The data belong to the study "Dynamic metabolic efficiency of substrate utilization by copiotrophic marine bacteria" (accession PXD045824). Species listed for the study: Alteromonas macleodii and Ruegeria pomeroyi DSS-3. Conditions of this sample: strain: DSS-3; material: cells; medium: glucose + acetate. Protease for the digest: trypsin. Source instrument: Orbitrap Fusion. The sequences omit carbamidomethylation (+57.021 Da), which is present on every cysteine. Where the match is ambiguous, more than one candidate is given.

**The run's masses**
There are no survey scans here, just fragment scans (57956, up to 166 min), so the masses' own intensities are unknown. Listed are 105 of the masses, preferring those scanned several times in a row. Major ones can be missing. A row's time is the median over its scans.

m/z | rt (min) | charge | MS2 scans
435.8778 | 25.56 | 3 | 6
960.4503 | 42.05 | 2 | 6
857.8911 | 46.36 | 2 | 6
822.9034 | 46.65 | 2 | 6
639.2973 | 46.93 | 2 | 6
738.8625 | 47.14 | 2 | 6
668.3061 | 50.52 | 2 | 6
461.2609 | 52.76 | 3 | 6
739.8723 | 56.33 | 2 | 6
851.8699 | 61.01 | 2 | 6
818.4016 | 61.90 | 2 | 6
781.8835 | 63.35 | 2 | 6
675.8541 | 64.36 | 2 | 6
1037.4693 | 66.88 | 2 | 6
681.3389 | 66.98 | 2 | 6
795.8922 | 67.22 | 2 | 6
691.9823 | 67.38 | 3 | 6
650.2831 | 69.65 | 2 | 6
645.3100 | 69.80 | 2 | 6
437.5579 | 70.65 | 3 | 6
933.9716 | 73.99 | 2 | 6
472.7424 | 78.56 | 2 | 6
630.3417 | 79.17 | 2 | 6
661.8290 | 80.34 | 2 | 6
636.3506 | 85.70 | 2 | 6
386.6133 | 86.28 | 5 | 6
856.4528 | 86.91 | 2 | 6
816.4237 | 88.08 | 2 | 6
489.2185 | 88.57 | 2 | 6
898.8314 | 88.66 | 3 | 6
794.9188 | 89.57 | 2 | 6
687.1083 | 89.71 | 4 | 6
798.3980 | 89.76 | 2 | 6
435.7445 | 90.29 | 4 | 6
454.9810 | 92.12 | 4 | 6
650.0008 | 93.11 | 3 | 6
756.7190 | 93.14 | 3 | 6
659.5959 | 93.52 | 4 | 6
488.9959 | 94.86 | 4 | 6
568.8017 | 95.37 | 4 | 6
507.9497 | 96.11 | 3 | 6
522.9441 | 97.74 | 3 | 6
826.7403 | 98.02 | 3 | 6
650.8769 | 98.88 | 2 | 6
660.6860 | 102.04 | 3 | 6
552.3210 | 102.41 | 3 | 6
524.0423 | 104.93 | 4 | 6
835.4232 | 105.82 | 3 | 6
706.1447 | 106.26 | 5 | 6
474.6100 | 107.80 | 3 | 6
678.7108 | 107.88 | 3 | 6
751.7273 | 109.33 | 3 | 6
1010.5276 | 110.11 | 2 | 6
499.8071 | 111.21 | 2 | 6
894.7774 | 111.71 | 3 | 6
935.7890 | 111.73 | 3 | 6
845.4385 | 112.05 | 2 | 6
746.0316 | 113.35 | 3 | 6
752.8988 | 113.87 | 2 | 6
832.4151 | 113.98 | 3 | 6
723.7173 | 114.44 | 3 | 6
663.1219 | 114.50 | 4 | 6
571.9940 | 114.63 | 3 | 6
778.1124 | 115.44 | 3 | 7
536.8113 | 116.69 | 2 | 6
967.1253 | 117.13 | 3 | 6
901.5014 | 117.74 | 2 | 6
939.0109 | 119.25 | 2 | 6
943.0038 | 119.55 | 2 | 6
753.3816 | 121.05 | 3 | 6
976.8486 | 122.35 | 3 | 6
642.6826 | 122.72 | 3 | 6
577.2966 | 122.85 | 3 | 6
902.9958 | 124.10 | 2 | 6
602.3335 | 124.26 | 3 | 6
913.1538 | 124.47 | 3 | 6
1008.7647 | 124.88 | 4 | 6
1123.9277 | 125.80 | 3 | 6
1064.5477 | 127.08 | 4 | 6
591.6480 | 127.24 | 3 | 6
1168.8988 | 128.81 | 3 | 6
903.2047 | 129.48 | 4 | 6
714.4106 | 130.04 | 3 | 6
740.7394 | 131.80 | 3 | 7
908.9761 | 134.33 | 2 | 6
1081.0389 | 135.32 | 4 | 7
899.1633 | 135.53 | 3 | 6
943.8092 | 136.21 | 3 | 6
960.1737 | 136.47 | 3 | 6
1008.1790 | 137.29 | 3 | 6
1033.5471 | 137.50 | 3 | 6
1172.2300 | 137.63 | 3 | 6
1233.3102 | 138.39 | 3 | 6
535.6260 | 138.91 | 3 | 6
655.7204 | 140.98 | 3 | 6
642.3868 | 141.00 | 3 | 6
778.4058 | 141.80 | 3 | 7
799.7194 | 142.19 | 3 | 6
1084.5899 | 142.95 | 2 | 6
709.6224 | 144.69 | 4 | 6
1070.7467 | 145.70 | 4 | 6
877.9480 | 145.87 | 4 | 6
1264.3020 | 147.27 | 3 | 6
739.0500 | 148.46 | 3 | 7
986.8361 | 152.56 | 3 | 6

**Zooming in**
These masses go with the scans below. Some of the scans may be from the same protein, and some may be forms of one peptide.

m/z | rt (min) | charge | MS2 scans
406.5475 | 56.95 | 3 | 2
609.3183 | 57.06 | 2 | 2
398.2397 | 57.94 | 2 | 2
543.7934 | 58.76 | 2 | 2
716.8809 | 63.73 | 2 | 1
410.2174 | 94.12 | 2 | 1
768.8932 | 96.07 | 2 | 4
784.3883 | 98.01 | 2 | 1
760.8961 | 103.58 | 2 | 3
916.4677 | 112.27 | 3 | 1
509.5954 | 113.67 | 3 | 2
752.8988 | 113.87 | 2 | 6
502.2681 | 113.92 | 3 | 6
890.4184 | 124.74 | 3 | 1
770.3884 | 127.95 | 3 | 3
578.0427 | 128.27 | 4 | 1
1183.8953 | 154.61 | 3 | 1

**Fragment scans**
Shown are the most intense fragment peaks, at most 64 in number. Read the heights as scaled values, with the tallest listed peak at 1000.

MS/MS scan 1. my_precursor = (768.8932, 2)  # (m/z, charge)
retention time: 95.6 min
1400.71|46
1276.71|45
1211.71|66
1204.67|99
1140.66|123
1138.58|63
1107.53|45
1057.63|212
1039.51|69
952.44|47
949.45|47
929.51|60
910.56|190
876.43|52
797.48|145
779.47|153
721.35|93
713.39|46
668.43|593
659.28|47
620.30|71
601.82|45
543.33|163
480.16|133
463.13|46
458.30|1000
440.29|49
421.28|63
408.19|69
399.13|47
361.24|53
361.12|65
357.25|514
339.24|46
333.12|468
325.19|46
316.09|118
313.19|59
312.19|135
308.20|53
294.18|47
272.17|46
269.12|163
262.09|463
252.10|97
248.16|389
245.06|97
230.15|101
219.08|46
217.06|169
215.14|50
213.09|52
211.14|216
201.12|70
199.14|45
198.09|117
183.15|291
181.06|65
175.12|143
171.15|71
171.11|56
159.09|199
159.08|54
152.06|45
Explained peaks: 183.15 -> internal PL-CO; 198.09 -> b2-CH4SO; 211.14 -> internal PL; 215.14 -> internal IT; 219.08 -> internal AM(+15.99); 230.15 -> y2-H2O; 245.06 -> b2-NH3; 248.16 -> y2; 262.09 -> b2; 269.12 -> b3-CH4SO; 294.18 -> internal PIT-H2O; 308.20 -> internal PLP; 312.19 -> internal PIT; 316.09 -> b3-NH3; 333.12 -> b3; 361.24 -> y3; 408.19 -> internal M(+15.99)FL; 421.28 -> internal PLPI; 440.29 -> y4-H2O; 458.30 -> y4; 463.13 -> b4-NH3; 480.16 -> b4; 668.43 -> y6; 779.47 -> y7-H2O; 797.48 -> y7; 910.56 -> y8; 1057.63 -> y9; 1140.66 -> y10-CH4SO; 1204.67 -> y10; 1211.71 -> y11-CH4SO
Likeliest peptide: M(+15.99)NAM(+15.99)FLEPLPITK (confident)
From: D-xylose-binding periplasmic protein (xylF, Q5LV41)

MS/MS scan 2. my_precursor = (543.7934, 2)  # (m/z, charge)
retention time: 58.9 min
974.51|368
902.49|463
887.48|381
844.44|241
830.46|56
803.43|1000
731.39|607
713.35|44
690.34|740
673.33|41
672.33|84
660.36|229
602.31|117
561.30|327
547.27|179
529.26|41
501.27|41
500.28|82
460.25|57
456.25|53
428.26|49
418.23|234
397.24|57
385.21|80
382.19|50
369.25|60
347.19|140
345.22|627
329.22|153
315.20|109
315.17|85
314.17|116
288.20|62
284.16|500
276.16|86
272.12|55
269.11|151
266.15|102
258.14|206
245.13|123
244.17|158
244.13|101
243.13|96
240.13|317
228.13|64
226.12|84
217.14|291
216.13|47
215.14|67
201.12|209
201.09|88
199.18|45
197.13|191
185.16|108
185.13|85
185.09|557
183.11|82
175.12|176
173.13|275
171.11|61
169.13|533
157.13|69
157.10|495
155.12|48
Explained peaks: 157.10 -> a2; 169.13 -> internal PV-CO; 171.11 -> internal GI; 175.12 -> y1; 185.09 -> b2; 197.13 -> internal PV; 215.14 -> internal IE-CO; 243.13 -> internal IE; 266.15 -> b3-H2O; 284.16 -> b3; 288.20 -> y2; 345.22 -> y3; 369.25 -> a4; 397.24 -> b4; 460.25 -> y4; 500.28 -> y9++; 561.30 -> y5; 672.33 -> y6-H2O; 690.34 -> y6; 803.43 -> y7; 902.49 -> y8
Likeliest peptide: SPVIETDGIR (confident)
From: glutathione transferase (SPO1257, Q5LU03)
Further peaks fit a co-eluting peptide: LSGVALEAAEK (2+), giving 201.12 -> b2; 258.14 -> b3; 276.16 -> y2; 347.19 -> y3; 418.23 -> y4; 547.27 -> y5; 660.36 -> y6; 731.39 -> y7; 830.46 -> y8; 887.48 -> y9; 974.51 -> y10

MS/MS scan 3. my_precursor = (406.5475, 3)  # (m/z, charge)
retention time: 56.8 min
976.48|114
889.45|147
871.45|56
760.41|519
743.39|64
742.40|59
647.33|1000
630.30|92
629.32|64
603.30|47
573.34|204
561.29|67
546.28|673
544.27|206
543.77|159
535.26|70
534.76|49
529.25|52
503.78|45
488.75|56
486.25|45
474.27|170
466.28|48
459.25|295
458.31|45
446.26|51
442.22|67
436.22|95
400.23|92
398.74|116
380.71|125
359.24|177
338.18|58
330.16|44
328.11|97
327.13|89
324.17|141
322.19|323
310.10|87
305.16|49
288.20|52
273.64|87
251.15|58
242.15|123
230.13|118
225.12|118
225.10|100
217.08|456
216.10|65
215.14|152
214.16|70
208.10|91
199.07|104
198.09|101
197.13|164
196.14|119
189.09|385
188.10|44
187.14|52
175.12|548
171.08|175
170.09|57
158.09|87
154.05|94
Explained peaks: 158.09 -> y1-NH3; 171.08 -> internal TS-H2O; 175.12 -> y1; 187.14 -> internal LT-CO; 188.10 -> internal QS-CO; 189.09 -> internal TS; 197.13 -> internal LT-H2O; 198.09 -> internal QS-H2O; 199.07 -> internal SE-H2O; 214.16 -> a2; 215.14 -> internal LT; 216.10 -> internal QS; 217.08 -> internal SE; 225.10 -> internal SH; 225.12 -> b2-NH3; 230.13 -> y3++; 242.15 -> b2; 273.64 -> y4++; 305.16 -> y2-NH3; 322.19 -> y2; 324.17 -> y5++; 330.16 -> internal SEL; 380.71 -> y6++; 436.22 -> y7-H2O++; 442.22 -> y3-NH3; 459.25 -> y3; 488.75 -> y8++; 529.25 -> y4-NH3; 543.77 -> y9-H2O++; 544.27 -> y9-NH3++; 546.28 -> y4; 629.32 -> y5-H2O; 630.30 -> y5-NH3; 647.33 -> y5; 742.40 -> y6-H2O; 743.39 -> y6-NH3; 760.41 -> y6; 889.45 -> y7; 976.48 -> y8
Likeliest peptide: IQSELTSHFR (confident)
From: glutathione transferase (SPO1257, Q5LU03)

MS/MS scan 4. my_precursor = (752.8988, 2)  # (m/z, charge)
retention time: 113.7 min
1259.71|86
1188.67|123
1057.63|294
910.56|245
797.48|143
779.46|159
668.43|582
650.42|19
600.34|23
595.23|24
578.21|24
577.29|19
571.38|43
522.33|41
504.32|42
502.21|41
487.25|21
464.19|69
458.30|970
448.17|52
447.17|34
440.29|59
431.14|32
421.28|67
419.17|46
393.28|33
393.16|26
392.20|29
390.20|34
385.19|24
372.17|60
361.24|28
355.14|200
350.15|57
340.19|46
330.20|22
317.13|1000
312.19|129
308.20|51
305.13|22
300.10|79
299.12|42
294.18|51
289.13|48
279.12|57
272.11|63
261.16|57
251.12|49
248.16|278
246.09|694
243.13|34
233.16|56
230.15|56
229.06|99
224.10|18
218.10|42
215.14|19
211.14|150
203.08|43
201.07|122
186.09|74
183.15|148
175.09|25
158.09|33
Relative to scan 1, the neutral mass is about 31.99 Da lighter. Recurring here: that scan's y2, y3, y4, y6, y7, y8 and y9. Shifted by that mass: scan 1's b4 to 448.17.
Explained peaks: 158.09 -> internal NA-CO; 175.09 -> internal AM-CO; 183.15 -> internal PL-CO; 186.09 -> internal NA; 203.08 -> internal AM; 211.14 -> internal PL; 215.14 -> internal IT; 218.10 -> a2; 229.06 -> b2-NH3; 230.15 -> y2-H2O; 233.16 -> internal FL-CO; 243.13 -> internal LE; 246.09 -> b2; 248.16 -> y2; 251.12 -> internal MF-CO; 261.16 -> internal FL; 279.12 -> internal MF; 289.13 -> a3; 294.18 -> internal PIT-H2O; 299.12 -> b3-H2O; 300.10 -> b3-NH3; 308.20 -> internal PLP; 312.19 -> internal PIT; 317.13 -> b3; 340.19 -> internal LEP; 350.15 -> internal AMF; 361.24 -> y3; 390.20 -> internal FLE; 392.20 -> internal MFL; 421.28 -> internal PLPI; 431.14 -> b4-NH3; 440.29 -> y4-H2O; 448.17 -> b4; 458.30 -> y4; 464.19 -> internal NAMF; 487.25 -> internal FLEP; 522.33 -> internal PLPIT; 571.38 -> y5; 578.21 -> b5-NH3; 595.23 -> b5; 650.42 -> y6-H2O; 668.43 -> y6; 779.46 -> y7-H2O; 797.48 -> y7; 910.56 -> y8; 1057.63 -> y9; 1188.67 -> y10; 1259.71 -> y11
Likeliest peptide: MNAMFLEPLPITK (confident)
From: D-xylose-binding periplasmic protein (xylF, Q5LV41)

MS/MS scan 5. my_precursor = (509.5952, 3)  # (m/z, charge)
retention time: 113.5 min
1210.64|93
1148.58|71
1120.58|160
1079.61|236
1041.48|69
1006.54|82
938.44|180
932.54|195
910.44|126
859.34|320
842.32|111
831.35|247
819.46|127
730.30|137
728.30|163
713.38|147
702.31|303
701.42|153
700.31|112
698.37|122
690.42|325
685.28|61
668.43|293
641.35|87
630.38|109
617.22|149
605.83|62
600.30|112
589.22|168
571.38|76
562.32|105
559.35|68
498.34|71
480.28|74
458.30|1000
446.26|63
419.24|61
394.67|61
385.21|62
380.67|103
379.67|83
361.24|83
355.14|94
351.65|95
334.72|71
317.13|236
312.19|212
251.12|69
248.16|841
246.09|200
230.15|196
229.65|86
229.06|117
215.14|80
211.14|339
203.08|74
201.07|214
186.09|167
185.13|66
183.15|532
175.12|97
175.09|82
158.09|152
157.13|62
Compared with scan 4, the neutral mass is about 21.98 Da heavier. The peaks in common include that scan's b2, b3, y2, y3, y4, y5 and y6. Shifted by that mass: scan 4's y7 to 819.46, y8 to 932.54, y9 to 1079.61, y10 to 1210.64.
Explained peaks: 158.09 -> internal NA-CO; 175.09 -> internal AM-CO; 183.15 -> internal PL-CO; 186.09 -> internal NA; 203.08 -> internal AM; 211.14 -> internal PL; 215.14 -> internal IT; 229.06 -> b2-NH3; 229.65 -> y4++; 230.15 -> y2-H2O; 246.09 -> b2; 248.16 -> y2; 312.19 -> internal PIT; 317.13 -> b3; 334.72 -> y6++; 361.24 -> y3; 458.30 -> y4; 571.38 -> y5; 605.83 -> y10++; 641.35 -> y11++; 668.43 -> y6; 698.37 -> y12++; 819.46 -> y7; 831.35 -> a7; 842.32 -> b7-NH3; 859.34 -> b7; 932.54 -> y8; 1079.61 -> y9; 1210.64 -> y10
Likeliest peptide: MNAMFLEPLPITK + a sodium ion in place of a proton (+21.982 Da) (site open) (fairly confident)
From: D-xylose-binding periplasmic protein (xylF, Q5LV41)

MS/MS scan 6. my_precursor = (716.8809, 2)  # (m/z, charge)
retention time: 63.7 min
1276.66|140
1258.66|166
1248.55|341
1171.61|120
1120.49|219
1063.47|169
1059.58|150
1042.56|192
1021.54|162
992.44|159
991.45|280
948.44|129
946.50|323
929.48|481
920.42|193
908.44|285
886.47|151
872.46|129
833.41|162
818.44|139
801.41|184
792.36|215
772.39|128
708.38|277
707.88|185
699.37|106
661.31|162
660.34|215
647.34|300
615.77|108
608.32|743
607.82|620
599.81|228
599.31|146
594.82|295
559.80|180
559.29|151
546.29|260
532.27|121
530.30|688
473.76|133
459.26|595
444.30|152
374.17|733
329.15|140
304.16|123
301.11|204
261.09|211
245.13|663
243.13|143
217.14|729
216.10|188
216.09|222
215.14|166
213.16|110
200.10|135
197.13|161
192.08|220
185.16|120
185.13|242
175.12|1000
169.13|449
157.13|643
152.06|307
Explained peaks: 175.12 -> y1; 215.14 -> internal EI-CO; 217.14 -> a2; 243.13 -> internal EI; 245.13 -> b2; 261.09 -> internal ME; 374.17 -> b3; 444.30 -> y3; 473.76 -> y9++; 530.30 -> y10++; 594.82 -> y11++; 660.34 -> y12++; 707.88 -> parent-H2O++; 708.38 -> parent-NH3++; 801.41 -> y7-NH3; 818.44 -> y7; 872.46 -> y8-NH3; 929.48 -> y9-NH3; 946.50 -> y9; 1042.56 -> y10-NH3; 1059.58 -> y10; 1171.61 -> y11-NH3; 1258.66 -> b12
Likeliest peptide: LMEIGAGTSEIRR (confident)
From: Isovaleryl-CoA dehydrogenase, mitochondrial (ivD, Q5LPQ5)
Further peaks fit a co-eluting peptide: LAQEAQMEVEER (2+), giving 185.13 -> b2; 304.16 -> y2; 532.27 -> y4; 661.31 -> y5; 792.36 -> y6; 920.42 -> y7; 991.45 -> y8; 1120.49 -> y9; 1248.55 -> y10

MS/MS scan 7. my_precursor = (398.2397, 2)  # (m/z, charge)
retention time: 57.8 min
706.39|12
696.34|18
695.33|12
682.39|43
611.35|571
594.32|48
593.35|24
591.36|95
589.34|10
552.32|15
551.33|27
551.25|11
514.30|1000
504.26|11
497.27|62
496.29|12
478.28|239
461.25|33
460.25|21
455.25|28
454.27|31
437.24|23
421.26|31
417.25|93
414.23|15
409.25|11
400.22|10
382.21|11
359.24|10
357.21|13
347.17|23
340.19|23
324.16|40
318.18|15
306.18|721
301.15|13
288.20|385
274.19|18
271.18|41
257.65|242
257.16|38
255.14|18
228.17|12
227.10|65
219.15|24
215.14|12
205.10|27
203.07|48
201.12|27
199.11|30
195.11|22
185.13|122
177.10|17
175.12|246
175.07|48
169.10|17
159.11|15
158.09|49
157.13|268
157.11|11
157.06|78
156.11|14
Explained peaks: 157.11 -> y1-H2O; 157.13 -> a2; 158.09 -> y1-NH3; 169.10 -> internal AP; 175.12 -> y1; 185.13 -> b2; 195.11 -> internal PP; 199.11 -> internal PE-CO; 227.10 -> internal PE; 257.65 -> y4++; 271.18 -> y2-NH3; 288.20 -> y2; 306.18 -> y5++; 324.16 -> internal PPE; 340.19 -> internal PEL; 400.22 -> y3-NH3; 417.25 -> y3; 437.24 -> internal PPEL; 496.29 -> y4-H2O; 497.27 -> y4-NH3; 514.30 -> y4; 594.32 -> y5-NH3; 611.35 -> y5; 682.39 -> y6
Likeliest peptide: LAPPELR (confident)
From: glutathione transferase (SPO1257, Q5LU03)

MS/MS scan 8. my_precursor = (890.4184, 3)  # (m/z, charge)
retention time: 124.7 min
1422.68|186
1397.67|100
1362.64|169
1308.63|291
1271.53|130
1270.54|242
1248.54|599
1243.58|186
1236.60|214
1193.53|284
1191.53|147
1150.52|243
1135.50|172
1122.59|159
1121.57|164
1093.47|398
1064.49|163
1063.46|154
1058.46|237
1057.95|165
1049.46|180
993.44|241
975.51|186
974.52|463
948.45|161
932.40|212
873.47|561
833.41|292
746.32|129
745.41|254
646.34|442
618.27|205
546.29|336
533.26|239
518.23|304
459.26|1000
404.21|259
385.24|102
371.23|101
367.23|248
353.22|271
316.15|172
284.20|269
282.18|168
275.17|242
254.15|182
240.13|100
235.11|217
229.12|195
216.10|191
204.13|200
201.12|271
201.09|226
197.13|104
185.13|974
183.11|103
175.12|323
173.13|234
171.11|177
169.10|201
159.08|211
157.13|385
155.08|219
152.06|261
Explained peaks: 157.13 -> a2; 185.13 -> b2; 216.10 -> internal GGT; 284.20 -> b3; 353.22 -> b4-H2O; 371.23 -> b4; 459.26 -> y5; 546.29 -> y6; 833.41 -> y8; 948.45 -> y9; 1057.95 -> y21++; 1058.46 -> y21++ 13C; 1063.46 -> y10; 1093.47 -> y22++; 1191.53 -> y12; 1193.53 -> y24++; 1248.54 -> y13; 1308.63 -> b13
Likeliest peptide: IAVSLAEGTQMNAIGGADDWTSPGGTK plus a sodium ion in place of a proton (+21.982 Da), site not determined (fairly confident)
From: D-xylose-binding periplasmic protein (xylF, Q5LV41)

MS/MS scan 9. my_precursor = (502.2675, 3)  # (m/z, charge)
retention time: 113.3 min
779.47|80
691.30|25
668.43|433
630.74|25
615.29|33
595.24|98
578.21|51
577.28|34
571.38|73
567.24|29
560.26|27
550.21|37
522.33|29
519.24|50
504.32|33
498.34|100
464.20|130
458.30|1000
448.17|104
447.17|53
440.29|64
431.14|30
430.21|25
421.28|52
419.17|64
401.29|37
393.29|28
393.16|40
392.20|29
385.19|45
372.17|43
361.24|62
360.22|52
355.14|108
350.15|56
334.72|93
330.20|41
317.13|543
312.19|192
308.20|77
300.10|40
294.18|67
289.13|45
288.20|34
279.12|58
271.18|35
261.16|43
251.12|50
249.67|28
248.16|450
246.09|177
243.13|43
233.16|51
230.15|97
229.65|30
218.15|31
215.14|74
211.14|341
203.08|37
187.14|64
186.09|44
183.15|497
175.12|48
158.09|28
Same neutral mass as scan 4, at another charge and at about the same time. Recurring here: scan 4's b3, b4, b5, y2, y3, y4, y5 and y6.
Explained peaks: 158.09 -> internal NA-CO; 183.15 -> internal PL-CO; 186.09 -> internal NA; 187.14 -> internal IT-CO; 203.08 -> internal AM; 211.14 -> internal PL; 215.14 -> internal IT; 229.65 -> y4++; 230.15 -> y2-H2O; 233.16 -> internal FL-CO; 243.13 -> internal LE; 246.09 -> b2; 248.16 -> y2; 251.12 -> internal MF-CO; 261.16 -> internal FL; 279.12 -> internal MF; 289.13 -> a3; 294.18 -> internal PIT-H2O; 300.10 -> b3-NH3; 308.20 -> internal PLP; 312.19 -> internal PIT; 317.13 -> b3; 334.72 -> y6++; 350.15 -> internal AMF; 361.24 -> y3; 392.20 -> internal MFL; 421.28 -> internal PLPI; 440.29 -> y4-H2O; 448.17 -> b4; 458.30 -> y4; 464.20 -> internal NAMF; 522.33 -> internal PLPIT; 567.24 -> a5; 571.38 -> y5; 578.21 -> b5-NH3; 595.24 -> b5; 668.43 -> y6; 691.30 -> b6-NH3; 779.47 -> y7-H2O
Likeliest peptide: MNAMFLEPLPITK (confident)
From: D-xylose-binding periplasmic protein (xylF, Q5LV41)

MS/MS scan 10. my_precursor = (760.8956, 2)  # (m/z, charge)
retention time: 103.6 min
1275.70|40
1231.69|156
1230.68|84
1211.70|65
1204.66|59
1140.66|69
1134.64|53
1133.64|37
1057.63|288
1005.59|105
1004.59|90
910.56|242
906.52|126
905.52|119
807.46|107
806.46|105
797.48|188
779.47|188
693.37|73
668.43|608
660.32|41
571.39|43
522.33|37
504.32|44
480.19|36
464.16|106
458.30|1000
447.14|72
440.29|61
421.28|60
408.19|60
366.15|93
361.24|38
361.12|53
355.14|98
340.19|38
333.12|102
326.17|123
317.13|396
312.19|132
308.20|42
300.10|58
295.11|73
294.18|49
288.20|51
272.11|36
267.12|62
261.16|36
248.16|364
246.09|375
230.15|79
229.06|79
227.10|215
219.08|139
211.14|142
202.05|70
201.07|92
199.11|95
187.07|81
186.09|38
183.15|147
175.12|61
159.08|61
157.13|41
Relative to scan 1, this peptide measures about 16.00 Da lighter. The peaks in common include that scan's y2, y3, y4, y6, y7, y8, y9 and y10. Shifted by that mass: that scan's b2 to 246.09, b3 to 317.13, b4 to 464.16.
Explained peaks: 183.15 -> internal PL-CO; 186.09 -> internal NA; 199.11 -> internal EP-CO; 211.14 -> internal PL; 219.08 -> internal AM(+15.99); 227.10 -> internal EP; 229.06 -> b2-NH3; 230.15 -> y2-H2O; 246.09 -> b2; 248.16 -> y2; 261.16 -> internal FL; 267.12 -> internal M(+15.99)F-CO; 294.18 -> internal PIT-H2O; 295.11 -> internal M(+15.99)F; 300.10 -> b3-NH3; 308.20 -> internal PLP; 312.19 -> internal PIT; 317.13 -> b3; 333.12 -> internal NAM(+15.99); 340.19 -> internal LEP; 361.24 -> y3; 366.15 -> internal AM(+15.99)F; 408.19 -> internal M(+15.99)FL; 421.28 -> internal PLPI; 440.29 -> y4-H2O; 447.14 -> b4-NH3; 458.30 -> y4; 464.16 -> b4; 480.19 -> internal NAM(+15.99)F; 522.33 -> internal PLPIT; 571.39 -> y5; 660.32 -> b6-CH4SO; 668.43 -> y6; 779.47 -> y7-H2O; 797.48 -> y7; 910.56 -> y8; 1057.63 -> y9; 1140.66 -> y10-CH4SO; 1204.66 -> y10; 1211.70 -> y11-CH4SO; 1275.70 -> y11
Likeliest peptide: MNAM(+15.99)FLEPLPITK (confident)
From: D-xylose-binding periplasmic protein (xylF, Q5LV41)

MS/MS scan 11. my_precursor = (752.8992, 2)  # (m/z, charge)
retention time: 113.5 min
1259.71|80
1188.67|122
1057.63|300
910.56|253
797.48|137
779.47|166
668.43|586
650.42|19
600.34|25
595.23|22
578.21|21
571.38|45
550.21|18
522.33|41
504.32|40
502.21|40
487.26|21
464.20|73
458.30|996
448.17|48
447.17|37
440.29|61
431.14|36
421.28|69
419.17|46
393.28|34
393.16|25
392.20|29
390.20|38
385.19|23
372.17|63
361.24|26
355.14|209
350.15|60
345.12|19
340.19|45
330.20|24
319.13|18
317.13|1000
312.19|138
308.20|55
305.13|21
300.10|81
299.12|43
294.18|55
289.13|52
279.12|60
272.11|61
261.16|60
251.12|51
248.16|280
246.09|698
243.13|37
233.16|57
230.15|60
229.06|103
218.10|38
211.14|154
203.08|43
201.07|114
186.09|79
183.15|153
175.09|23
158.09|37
Same precursor as scan 4 and at about the same time. Shared peaks include that scan's y4, y5, y6, y7, y8, y9, y10 and y11.
Explained peaks: 158.09 -> internal NA-CO; 175.09 -> internal AM-CO; 183.15 -> internal PL-CO; 186.09 -> internal NA; 203.08 -> internal AM; 211.14 -> internal PL; 218.10 -> a2; 229.06 -> b2-NH3; 230.15 -> y2-H2O; 233.16 -> internal FL-CO; 243.13 -> internal LE; 246.09 -> b2; 248.16 -> y2; 251.12 -> internal MF-CO; 261.16 -> internal FL; 279.12 -> internal MF; 289.13 -> a3; 294.18 -> internal PIT-H2O; 299.12 -> b3-H2O; 300.10 -> b3-NH3; 308.20 -> internal PLP; 312.19 -> internal PIT; 317.13 -> b3; 340.19 -> internal LEP; 350.15 -> internal AMF; 361.24 -> y3; 390.20 -> internal FLE; 392.20 -> internal MFL; 421.28 -> internal PLPI; 431.14 -> b4-NH3; 440.29 -> y4-H2O; 448.17 -> b4; 458.30 -> y4; 464.20 -> internal NAMF; 487.26 -> internal FLEP; 522.33 -> internal PLPIT; 571.38 -> y5; 578.21 -> b5-NH3; 595.23 -> b5; 650.42 -> y6-H2O; 668.43 -> y6; 779.47 -> y7-H2O; 797.48 -> y7; 910.56 -> y8; 1057.63 -> y9; 1188.67 -> y10; 1259.71 -> y11
Likeliest peptide: MNAMFLEPLPITK (confident)
From: D-xylose-binding periplasmic protein (xylF, Q5LV41)

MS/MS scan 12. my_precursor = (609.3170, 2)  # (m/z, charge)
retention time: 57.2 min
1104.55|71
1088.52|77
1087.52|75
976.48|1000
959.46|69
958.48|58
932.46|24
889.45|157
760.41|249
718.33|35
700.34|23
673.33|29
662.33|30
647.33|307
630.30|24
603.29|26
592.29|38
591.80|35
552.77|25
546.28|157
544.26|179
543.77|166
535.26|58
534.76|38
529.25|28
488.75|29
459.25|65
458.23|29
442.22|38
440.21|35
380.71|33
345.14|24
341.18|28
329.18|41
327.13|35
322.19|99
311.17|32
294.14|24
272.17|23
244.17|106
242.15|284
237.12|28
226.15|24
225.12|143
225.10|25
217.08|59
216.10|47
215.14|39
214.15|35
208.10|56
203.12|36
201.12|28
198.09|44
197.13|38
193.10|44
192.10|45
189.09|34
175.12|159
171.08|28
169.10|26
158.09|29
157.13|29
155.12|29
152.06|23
The same neutral mass as scan 3, in a different charge state and at about the same time. Shared peaks include scan 3's y3, y4, y5, y6, y6++, y7, y8 and y8++.
Explained peaks: 158.09 -> y1-NH3; 171.08 -> internal TS-H2O; 175.12 -> y1; 189.09 -> internal TS; 197.13 -> internal LT-H2O; 198.09 -> internal QS-H2O; 214.15 -> a2; 215.14 -> internal LT; 216.10 -> internal QS; 217.08 -> internal SE; 225.10 -> internal SH; 225.12 -> b2-NH3; 242.15 -> b2; 311.17 -> b3-H2O; 322.19 -> y2; 327.13 -> internal QSE-H2O; 329.18 -> b3; 345.14 -> internal QSE; 380.71 -> y6++; 440.21 -> b4-H2O; 442.22 -> y3-NH3; 458.23 -> b4; 459.25 -> y3; 488.75 -> y8++; 529.25 -> y4-NH3; 543.77 -> y9-H2O++; 544.26 -> y9-NH3++; 546.28 -> y4; 552.77 -> y9++; 630.30 -> y5-NH3; 647.33 -> y5; 760.41 -> y6; 889.45 -> y7; 958.48 -> y8-H2O; 959.46 -> y8-NH3; 976.48 -> y8; 1087.52 -> y9-NH3; 1088.52 -> y9-NH3 13C; 1104.55 -> y9
Likeliest peptide: IQSELTSHFR (confident)
From: glutathione transferase (SPO1257, Q5LU03)

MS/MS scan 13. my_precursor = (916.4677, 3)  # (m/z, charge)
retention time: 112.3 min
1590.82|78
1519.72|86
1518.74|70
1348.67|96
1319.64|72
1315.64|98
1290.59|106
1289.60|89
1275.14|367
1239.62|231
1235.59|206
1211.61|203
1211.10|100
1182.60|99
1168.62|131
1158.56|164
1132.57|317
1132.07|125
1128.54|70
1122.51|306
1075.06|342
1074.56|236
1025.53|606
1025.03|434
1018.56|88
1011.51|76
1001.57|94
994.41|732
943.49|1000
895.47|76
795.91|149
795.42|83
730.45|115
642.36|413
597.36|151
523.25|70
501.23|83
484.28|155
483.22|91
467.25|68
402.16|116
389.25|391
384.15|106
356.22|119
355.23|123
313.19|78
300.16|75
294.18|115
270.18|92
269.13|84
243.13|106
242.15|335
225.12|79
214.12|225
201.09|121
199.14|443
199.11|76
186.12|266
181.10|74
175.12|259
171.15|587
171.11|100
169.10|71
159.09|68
Explained peaks: 169.10 -> internal PA; 171.11 -> internal VA; 171.15 -> a2; 175.12 -> y1; 186.12 -> y3-H2O++; 199.14 -> b2; 270.18 -> b3; 389.25 -> y3; 730.45 -> y6; 795.42 -> y14++; 795.91 -> y14++ 13C; 943.49 -> y17++; 1001.57 -> y8; 1025.03 -> y18++; 1025.53 -> y18++ 13C; 1074.56 -> y19++; 1075.06 -> y19++ 13C; 1132.07 -> y20++; 1132.57 -> y20++ 13C; 1182.60 -> y21++; 1211.10 -> y22++; 1211.61 -> y22++ 13C; 1239.62 -> y23++; 1275.14 -> y24++
Likeliest peptide: VVAGGTDVYPAQGTAPFDRDILDLTR (confident)
From: Xanthine dehydrogenase family protein, medium subunit (SPO0831, Q5LV71)

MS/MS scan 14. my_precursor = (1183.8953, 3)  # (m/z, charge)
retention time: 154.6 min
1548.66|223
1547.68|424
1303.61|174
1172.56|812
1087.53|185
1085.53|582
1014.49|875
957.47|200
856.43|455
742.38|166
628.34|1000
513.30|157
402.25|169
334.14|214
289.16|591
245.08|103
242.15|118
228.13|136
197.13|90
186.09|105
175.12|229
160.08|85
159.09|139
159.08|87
Explained peaks: no assignments
Likeliest peptide: unidentified
Some peaks fit a peptide that may have been co-isolated: WTLNALVSAEEMGITSANIDEMSAGTNNPEINR (3+), giving 175.12 -> y1; 289.16 -> y2; 402.25 -> y3; 628.34 -> y5; 742.38 -> y6; 856.43 -> y7; 957.47 -> y8; 1085.53 -> y10; 1172.56 -> y11; 1303.61 -> y12; 1547.68 -> y14

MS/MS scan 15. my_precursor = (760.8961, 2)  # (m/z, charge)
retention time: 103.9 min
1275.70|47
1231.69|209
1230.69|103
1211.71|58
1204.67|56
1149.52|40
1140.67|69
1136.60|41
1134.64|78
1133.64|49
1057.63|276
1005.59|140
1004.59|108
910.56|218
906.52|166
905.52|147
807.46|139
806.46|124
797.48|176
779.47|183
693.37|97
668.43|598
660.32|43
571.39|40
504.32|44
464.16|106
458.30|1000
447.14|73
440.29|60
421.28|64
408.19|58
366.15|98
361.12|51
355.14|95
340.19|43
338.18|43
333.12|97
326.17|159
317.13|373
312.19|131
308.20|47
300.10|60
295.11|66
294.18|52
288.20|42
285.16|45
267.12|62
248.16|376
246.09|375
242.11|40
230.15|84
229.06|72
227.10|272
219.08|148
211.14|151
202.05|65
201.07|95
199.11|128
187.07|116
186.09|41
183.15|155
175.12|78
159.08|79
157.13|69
The same precursor as scan 10 and at about the same time. Recurring here: scan 10's y4, y5, y6, y7, y8, y9, y10 and y11.
Explained peaks: 183.15 -> internal PL-CO; 186.09 -> internal NA; 199.11 -> internal EP-CO; 211.14 -> internal PL; 219.08 -> internal AM(+15.99); 227.10 -> internal EP; 229.06 -> b2-NH3; 230.15 -> y2-H2O; 246.09 -> b2; 248.16 -> y2; 267.12 -> internal M(+15.99)F-CO; 294.18 -> internal PIT-H2O; 295.11 -> internal M(+15.99)F; 300.10 -> b3-NH3; 308.20 -> internal PLP; 312.19 -> internal PIT; 317.13 -> b3; 333.12 -> internal NAM(+15.99); 340.19 -> internal LEP; 366.15 -> internal AM(+15.99)F; 408.19 -> internal M(+15.99)FL; 421.28 -> internal PLPI; 440.29 -> y4-H2O; 447.14 -> b4-NH3; 458.30 -> y4; 464.16 -> b4; 571.39 -> y5; 660.32 -> b6-CH4SO; 668.43 -> y6; 779.47 -> y7-H2O; 797.48 -> y7; 910.56 -> y8; 1057.63 -> y9; 1140.67 -> y10-CH4SO; 1204.67 -> y10; 1211.71 -> y11-CH4SO; 1275.70 -> y11
Likeliest peptide: MNAM(+15.99)FLEPLPITK (confident)
From: D-xylose-binding periplasmic protein (xylF, Q5LV41)

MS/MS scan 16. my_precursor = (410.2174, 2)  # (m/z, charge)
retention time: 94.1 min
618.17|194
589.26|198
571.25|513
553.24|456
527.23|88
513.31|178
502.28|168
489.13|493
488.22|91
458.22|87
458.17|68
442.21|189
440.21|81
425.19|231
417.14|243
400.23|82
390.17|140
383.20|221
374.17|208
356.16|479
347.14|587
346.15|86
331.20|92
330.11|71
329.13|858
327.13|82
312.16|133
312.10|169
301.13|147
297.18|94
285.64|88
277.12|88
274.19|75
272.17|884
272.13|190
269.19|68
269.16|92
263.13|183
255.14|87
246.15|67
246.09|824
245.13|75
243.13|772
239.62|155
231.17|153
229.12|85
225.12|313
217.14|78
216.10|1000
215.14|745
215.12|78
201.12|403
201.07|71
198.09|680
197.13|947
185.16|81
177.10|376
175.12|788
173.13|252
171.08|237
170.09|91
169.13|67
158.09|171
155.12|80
Explained peaks: 215.14 -> a2; 225.12 -> b2-H2O; 231.17 -> y2; 243.13 -> b2; 329.13 -> internal MNT-H2O; 347.14 -> internal MNT; 356.16 -> b3-H2O; 374.17 -> b3; 488.22 -> b4; 571.25 -> b5-H2O; 589.26 -> b5
Likeliest peptide: ELMNTVL (fairly confident)
From: Isovaleryl-CoA dehydrogenase, mitochondrial (ivD, Q5LPQ5)

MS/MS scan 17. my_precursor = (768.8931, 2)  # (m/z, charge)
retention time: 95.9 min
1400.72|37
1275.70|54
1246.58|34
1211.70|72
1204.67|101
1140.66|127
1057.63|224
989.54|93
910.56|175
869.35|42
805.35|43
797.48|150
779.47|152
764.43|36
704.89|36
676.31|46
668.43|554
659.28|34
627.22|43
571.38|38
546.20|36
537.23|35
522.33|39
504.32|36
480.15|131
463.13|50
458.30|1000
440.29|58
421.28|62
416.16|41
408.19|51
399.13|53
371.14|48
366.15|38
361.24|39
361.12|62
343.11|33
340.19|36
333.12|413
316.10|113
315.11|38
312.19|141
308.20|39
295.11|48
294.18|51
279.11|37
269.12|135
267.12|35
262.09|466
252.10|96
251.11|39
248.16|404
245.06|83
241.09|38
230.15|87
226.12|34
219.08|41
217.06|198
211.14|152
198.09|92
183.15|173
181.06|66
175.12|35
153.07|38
Same precursor as scan 1 and at about the same time. Shared peaks include that scan's y2, y3, y4, y6, y7, y8, y9 and y10.
Explained peaks: 183.15 -> internal PL-CO; 198.09 -> b2-CH4SO; 211.14 -> internal PL; 219.08 -> internal AM(+15.99); 230.15 -> y2-H2O; 245.06 -> b2-NH3; 248.16 -> y2; 262.09 -> b2; 267.12 -> internal M(+15.99)F-CO; 269.12 -> b3-CH4SO; 294.18 -> internal PIT-H2O; 295.11 -> internal M(+15.99)F; 308.20 -> internal PLP; 312.19 -> internal PIT; 315.11 -> b3-H2O; 316.10 -> b3-NH3; 333.12 -> b3; 340.19 -> internal LEP; 361.24 -> y3; 366.15 -> internal AM(+15.99)F; 408.19 -> internal M(+15.99)FL; 416.16 -> b4-CH4SO; 421.28 -> internal PLPI; 440.29 -> y4-H2O; 458.30 -> y4; 463.13 -> b4-NH3; 480.15 -> b4; 522.33 -> internal PLPIT; 537.23 -> internal M(+15.99)FLE; 571.38 -> y5; 627.22 -> b5; 668.43 -> y6; 676.31 -> b6-CH4SO; 779.47 -> y7-H2O; 797.48 -> y7; 805.35 -> b7-CH4SO; 869.35 -> b7; 910.56 -> y8; 1057.63 -> y9; 1140.66 -> y10-CH4SO; 1204.67 -> y10; 1211.70 -> y11-CH4SO; 1275.70 -> y11
Likeliest peptide: M(+15.99)NAM(+15.99)FLEPLPITK (confident)
From: D-xylose-binding periplasmic protein (xylF, Q5LV41)

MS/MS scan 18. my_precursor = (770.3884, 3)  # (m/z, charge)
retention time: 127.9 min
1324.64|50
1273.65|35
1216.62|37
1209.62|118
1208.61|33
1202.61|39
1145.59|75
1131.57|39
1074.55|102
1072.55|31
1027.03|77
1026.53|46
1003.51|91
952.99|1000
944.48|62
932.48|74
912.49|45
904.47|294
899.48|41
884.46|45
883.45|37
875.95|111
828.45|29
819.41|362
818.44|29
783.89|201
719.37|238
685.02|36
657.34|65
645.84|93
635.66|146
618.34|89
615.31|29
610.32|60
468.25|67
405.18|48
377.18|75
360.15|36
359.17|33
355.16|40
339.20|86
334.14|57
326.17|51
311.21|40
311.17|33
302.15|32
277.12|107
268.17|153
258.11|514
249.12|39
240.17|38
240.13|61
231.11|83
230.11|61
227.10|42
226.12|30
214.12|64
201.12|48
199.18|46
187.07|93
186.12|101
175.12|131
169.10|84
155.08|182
Explained peaks: 155.08 -> internal PG; 169.10 -> internal PA; 175.12 -> y1; 187.07 -> internal GE; 230.11 -> a3; 249.12 -> internal EF-CO; 258.11 -> b3; 268.17 -> internal PGL; 277.12 -> internal EF; 302.15 -> internal FPG; 334.14 -> internal GEF; 339.20 -> internal PGLA; 377.18 -> a4; 405.18 -> b4; 468.25 -> internal PGLAE; 610.32 -> y11++; 615.31 -> internal PGLAEF; 618.34 -> y5; 645.84 -> y12++; 719.37 -> y13++; 783.89 -> y14++; 819.41 -> y15++; 828.45 -> y7-NH3; 875.95 -> y16++; 899.48 -> y8-NH3; 904.47 -> y17++; 944.48 -> y18-NH3++; 952.99 -> y18++; 1026.53 -> y19++; 1027.03 -> y19++ 13C; 1131.57 -> y10-NH3; 1202.61 -> y11-NH3; 1273.65 -> y12-NH3
Likeliest peptide: AGEFPGLAEFAATMAARPAFQR (confident)
From: glutathione transferase (SPO1257, Q5LU03)

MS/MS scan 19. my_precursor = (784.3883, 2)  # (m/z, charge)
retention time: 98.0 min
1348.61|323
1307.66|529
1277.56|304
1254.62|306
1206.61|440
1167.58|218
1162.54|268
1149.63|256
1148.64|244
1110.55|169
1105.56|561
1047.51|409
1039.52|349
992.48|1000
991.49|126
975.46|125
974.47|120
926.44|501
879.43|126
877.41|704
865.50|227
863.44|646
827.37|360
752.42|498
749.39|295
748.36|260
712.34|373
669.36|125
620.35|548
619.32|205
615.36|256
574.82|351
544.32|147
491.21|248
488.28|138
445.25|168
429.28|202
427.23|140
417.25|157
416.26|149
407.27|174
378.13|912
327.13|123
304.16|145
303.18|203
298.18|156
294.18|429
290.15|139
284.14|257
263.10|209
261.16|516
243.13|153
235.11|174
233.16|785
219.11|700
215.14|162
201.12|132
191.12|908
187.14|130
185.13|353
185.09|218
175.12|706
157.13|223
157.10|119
Explained peaks: 157.13 -> a2; 175.12 -> y1; 185.13 -> b2; 712.34 -> y5; 827.37 -> y6; 926.44 -> y7; 1039.52 -> y8; 1110.55 -> y9; 1167.58 -> y10; 1254.62 -> y11
Likeliest peptide: LAESGAIVDYLCTR (fairly confident)
From: glutathione transferase (SPO1257, Q5LU03)
Further peaks fit a co-eluting peptide: AFADDGIEEMALER (2+), giving 219.11 -> b2; 290.15 -> b3; 304.16 -> y2; 417.25 -> y3; 488.28 -> y4; 619.32 -> y5; 748.36 -> y6; 877.41 -> y7; 1047.51 -> y9; 1162.54 -> y10; 1277.56 -> y11; 1348.61 -> y12

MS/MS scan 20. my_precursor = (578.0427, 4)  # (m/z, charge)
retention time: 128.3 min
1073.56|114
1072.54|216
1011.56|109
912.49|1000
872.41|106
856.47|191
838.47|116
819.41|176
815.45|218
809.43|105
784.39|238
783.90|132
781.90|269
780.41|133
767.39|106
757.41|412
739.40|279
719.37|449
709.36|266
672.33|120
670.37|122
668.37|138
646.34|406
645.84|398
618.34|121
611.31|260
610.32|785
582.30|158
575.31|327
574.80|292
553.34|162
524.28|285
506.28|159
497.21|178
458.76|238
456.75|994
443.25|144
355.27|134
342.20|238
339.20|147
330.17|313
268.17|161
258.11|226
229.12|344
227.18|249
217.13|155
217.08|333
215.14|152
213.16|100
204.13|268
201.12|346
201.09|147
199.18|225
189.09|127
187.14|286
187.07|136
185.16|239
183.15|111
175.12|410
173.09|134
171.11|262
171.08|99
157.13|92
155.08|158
Same neutral mass as scan 18, at another charge and at about the same time. Recurring here: that scan's b3, y1, y5, y11++, y12++, y13++, y14++ and y15++.
Explained peaks: 175.12 -> y1; 258.11 -> b3; 268.17 -> internal PGL; 339.20 -> internal PGLA; 458.76 -> y8++; 524.28 -> y9++; 574.80 -> y10++; 575.31 -> y10++ 13C; 610.32 -> y11++; 618.34 -> y5; 645.84 -> y12++; 646.34 -> y12++ 13C; 672.33 -> b7; 719.37 -> y13++; 757.41 -> y6-NH3; 783.90 -> y14++; 784.39 -> y14++ 13C; 819.41 -> y15++; 872.41 -> b9
Likeliest peptide: AGEFPGLAEFAATMAARPAFQR (confident)
From: glutathione transferase (SPO1257, Q5LU03)
Further peaks fit a co-eluting peptide: KLIEEGSVTDLLVPFDHIVGK (4+), giving 204.13 -> y2; 355.27 -> b3; 553.34 -> y5; 670.37 -> b6; 856.47 -> b8; 912.49 -> y8; 1011.56 -> y9

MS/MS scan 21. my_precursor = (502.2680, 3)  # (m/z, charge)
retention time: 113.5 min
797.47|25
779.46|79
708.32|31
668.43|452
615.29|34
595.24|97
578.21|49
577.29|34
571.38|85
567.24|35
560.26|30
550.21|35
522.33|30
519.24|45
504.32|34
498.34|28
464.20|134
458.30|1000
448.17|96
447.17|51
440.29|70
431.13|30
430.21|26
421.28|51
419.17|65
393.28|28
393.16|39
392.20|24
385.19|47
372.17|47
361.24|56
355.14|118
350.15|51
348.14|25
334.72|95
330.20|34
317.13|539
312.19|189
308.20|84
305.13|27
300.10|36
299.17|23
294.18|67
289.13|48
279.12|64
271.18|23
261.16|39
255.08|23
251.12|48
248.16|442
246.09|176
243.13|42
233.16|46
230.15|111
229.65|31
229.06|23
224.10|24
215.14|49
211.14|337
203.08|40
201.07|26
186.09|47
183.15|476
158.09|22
Same neutral mass as scan 4, at another charge and at about the same time. Shared peaks include that scan's b4, b5, y2, y3, y4, y5, y6 and y7.
Explained peaks: 158.09 -> internal NA-CO; 183.15 -> internal PL-CO; 186.09 -> internal NA; 203.08 -> internal AM; 211.14 -> internal PL; 215.14 -> internal IT; 229.06 -> b2-NH3; 229.65 -> y4++; 230.15 -> y2-H2O; 233.16 -> internal FL-CO; 243.13 -> internal LE; 246.09 -> b2; 248.16 -> y2; 251.12 -> internal MF-CO; 261.16 -> internal FL; 279.12 -> internal MF; 289.13 -> a3; 294.18 -> internal PIT-H2O; 300.10 -> b3-NH3; 308.20 -> internal PLP; 312.19 -> internal PIT; 317.13 -> b3; 334.72 -> y6++; 350.15 -> internal AMF; 361.24 -> y3; 392.20 -> internal MFL; 421.28 -> internal PLPI; 440.29 -> y4-H2O; 448.17 -> b4; 458.30 -> y4; 464.20 -> internal NAMF; 522.33 -> internal PLPIT; 567.24 -> a5; 571.38 -> y5; 578.21 -> b5-NH3; 595.24 -> b5; 668.43 -> y6; 708.32 -> b6; 779.46 -> y7-H2O; 797.47 -> y7
Likeliest peptide: MNAMFLEPLPITK (confident)
From: D-xylose-binding periplasmic protein (xylF, Q5LV41)

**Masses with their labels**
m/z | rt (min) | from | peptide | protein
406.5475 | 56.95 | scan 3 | IQSELTSHFR | glutathione transferase (Q5LU03)
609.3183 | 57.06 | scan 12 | IQSELTSHFR | glutathione transferase (Q5LU03)
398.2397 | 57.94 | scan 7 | LAPPELR | glutathione transferase (Q5LU03)
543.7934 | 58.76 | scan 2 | SPVIETDGIR | glutathione transferase (Q5LU03)
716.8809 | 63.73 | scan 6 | LMEIGAGTSEIRR | ivD
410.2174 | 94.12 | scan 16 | ELMNTVL | ivD
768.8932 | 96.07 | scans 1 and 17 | M(+15.99)NAM(+15.99)FLEPLPITK | xylF
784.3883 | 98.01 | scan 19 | LAESGAIVDYLCTR | glutathione transferase (Q5LU03)
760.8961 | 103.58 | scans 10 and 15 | MNAM(+15.99)FLEPLPITK | xylF
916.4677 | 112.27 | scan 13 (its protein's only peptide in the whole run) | VVAGGTDVYPAQGTAPFDRDILDLTR | Xanthine dehydrogenase family protein, medium subunit (Q5LV71) (rests on one peptide)
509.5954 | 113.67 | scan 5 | MNAMFLEPLPITK plus a sodium ion in place of a proton (+21.982 Da), site not determined | xylF
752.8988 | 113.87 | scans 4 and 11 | MNAMFLEPLPITK | xylF
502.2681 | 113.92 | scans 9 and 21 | MNAMFLEPLPITK | xylF
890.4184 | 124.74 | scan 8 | IAVSLAEGTQMNAIGGADDWTSPGGTK with a sodium ion in place of a proton (+21.982 Da) (unlocalised) | xylF
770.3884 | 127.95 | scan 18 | AGEFPGLAEFAATMAARPAFQR | glutathione transferase (Q5LU03)
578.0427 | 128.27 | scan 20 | AGEFPGLAEFAATMAARPAFQR | glutathione transferase (Q5LU03)
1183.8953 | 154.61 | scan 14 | unknown | -

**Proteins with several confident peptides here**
- Scans 1, 4, 5, 8, 9, 10, 11, 15, 17 and 21: 2 peptides of D-xylose-binding periplasmic protein (xylF, Q5LV41). These scans cover residues 274-313 of its 342 residues.
- Scans 2, 3, 7, 12, 18, 19 and 20: 5 peptides of glutathione transferase (SPO1257, Q5LU03). These scans cover residues 39-45, 53-76, 128-137 and 174-195 of its 203 residues.
- Scans 6 and 16: 2 peptides of Isovaleryl-CoA dehydrogenase, mitochondrial (ivD, Q5LPQ5). These scans cover residues 363-375 and 381-387 of its 387 residues.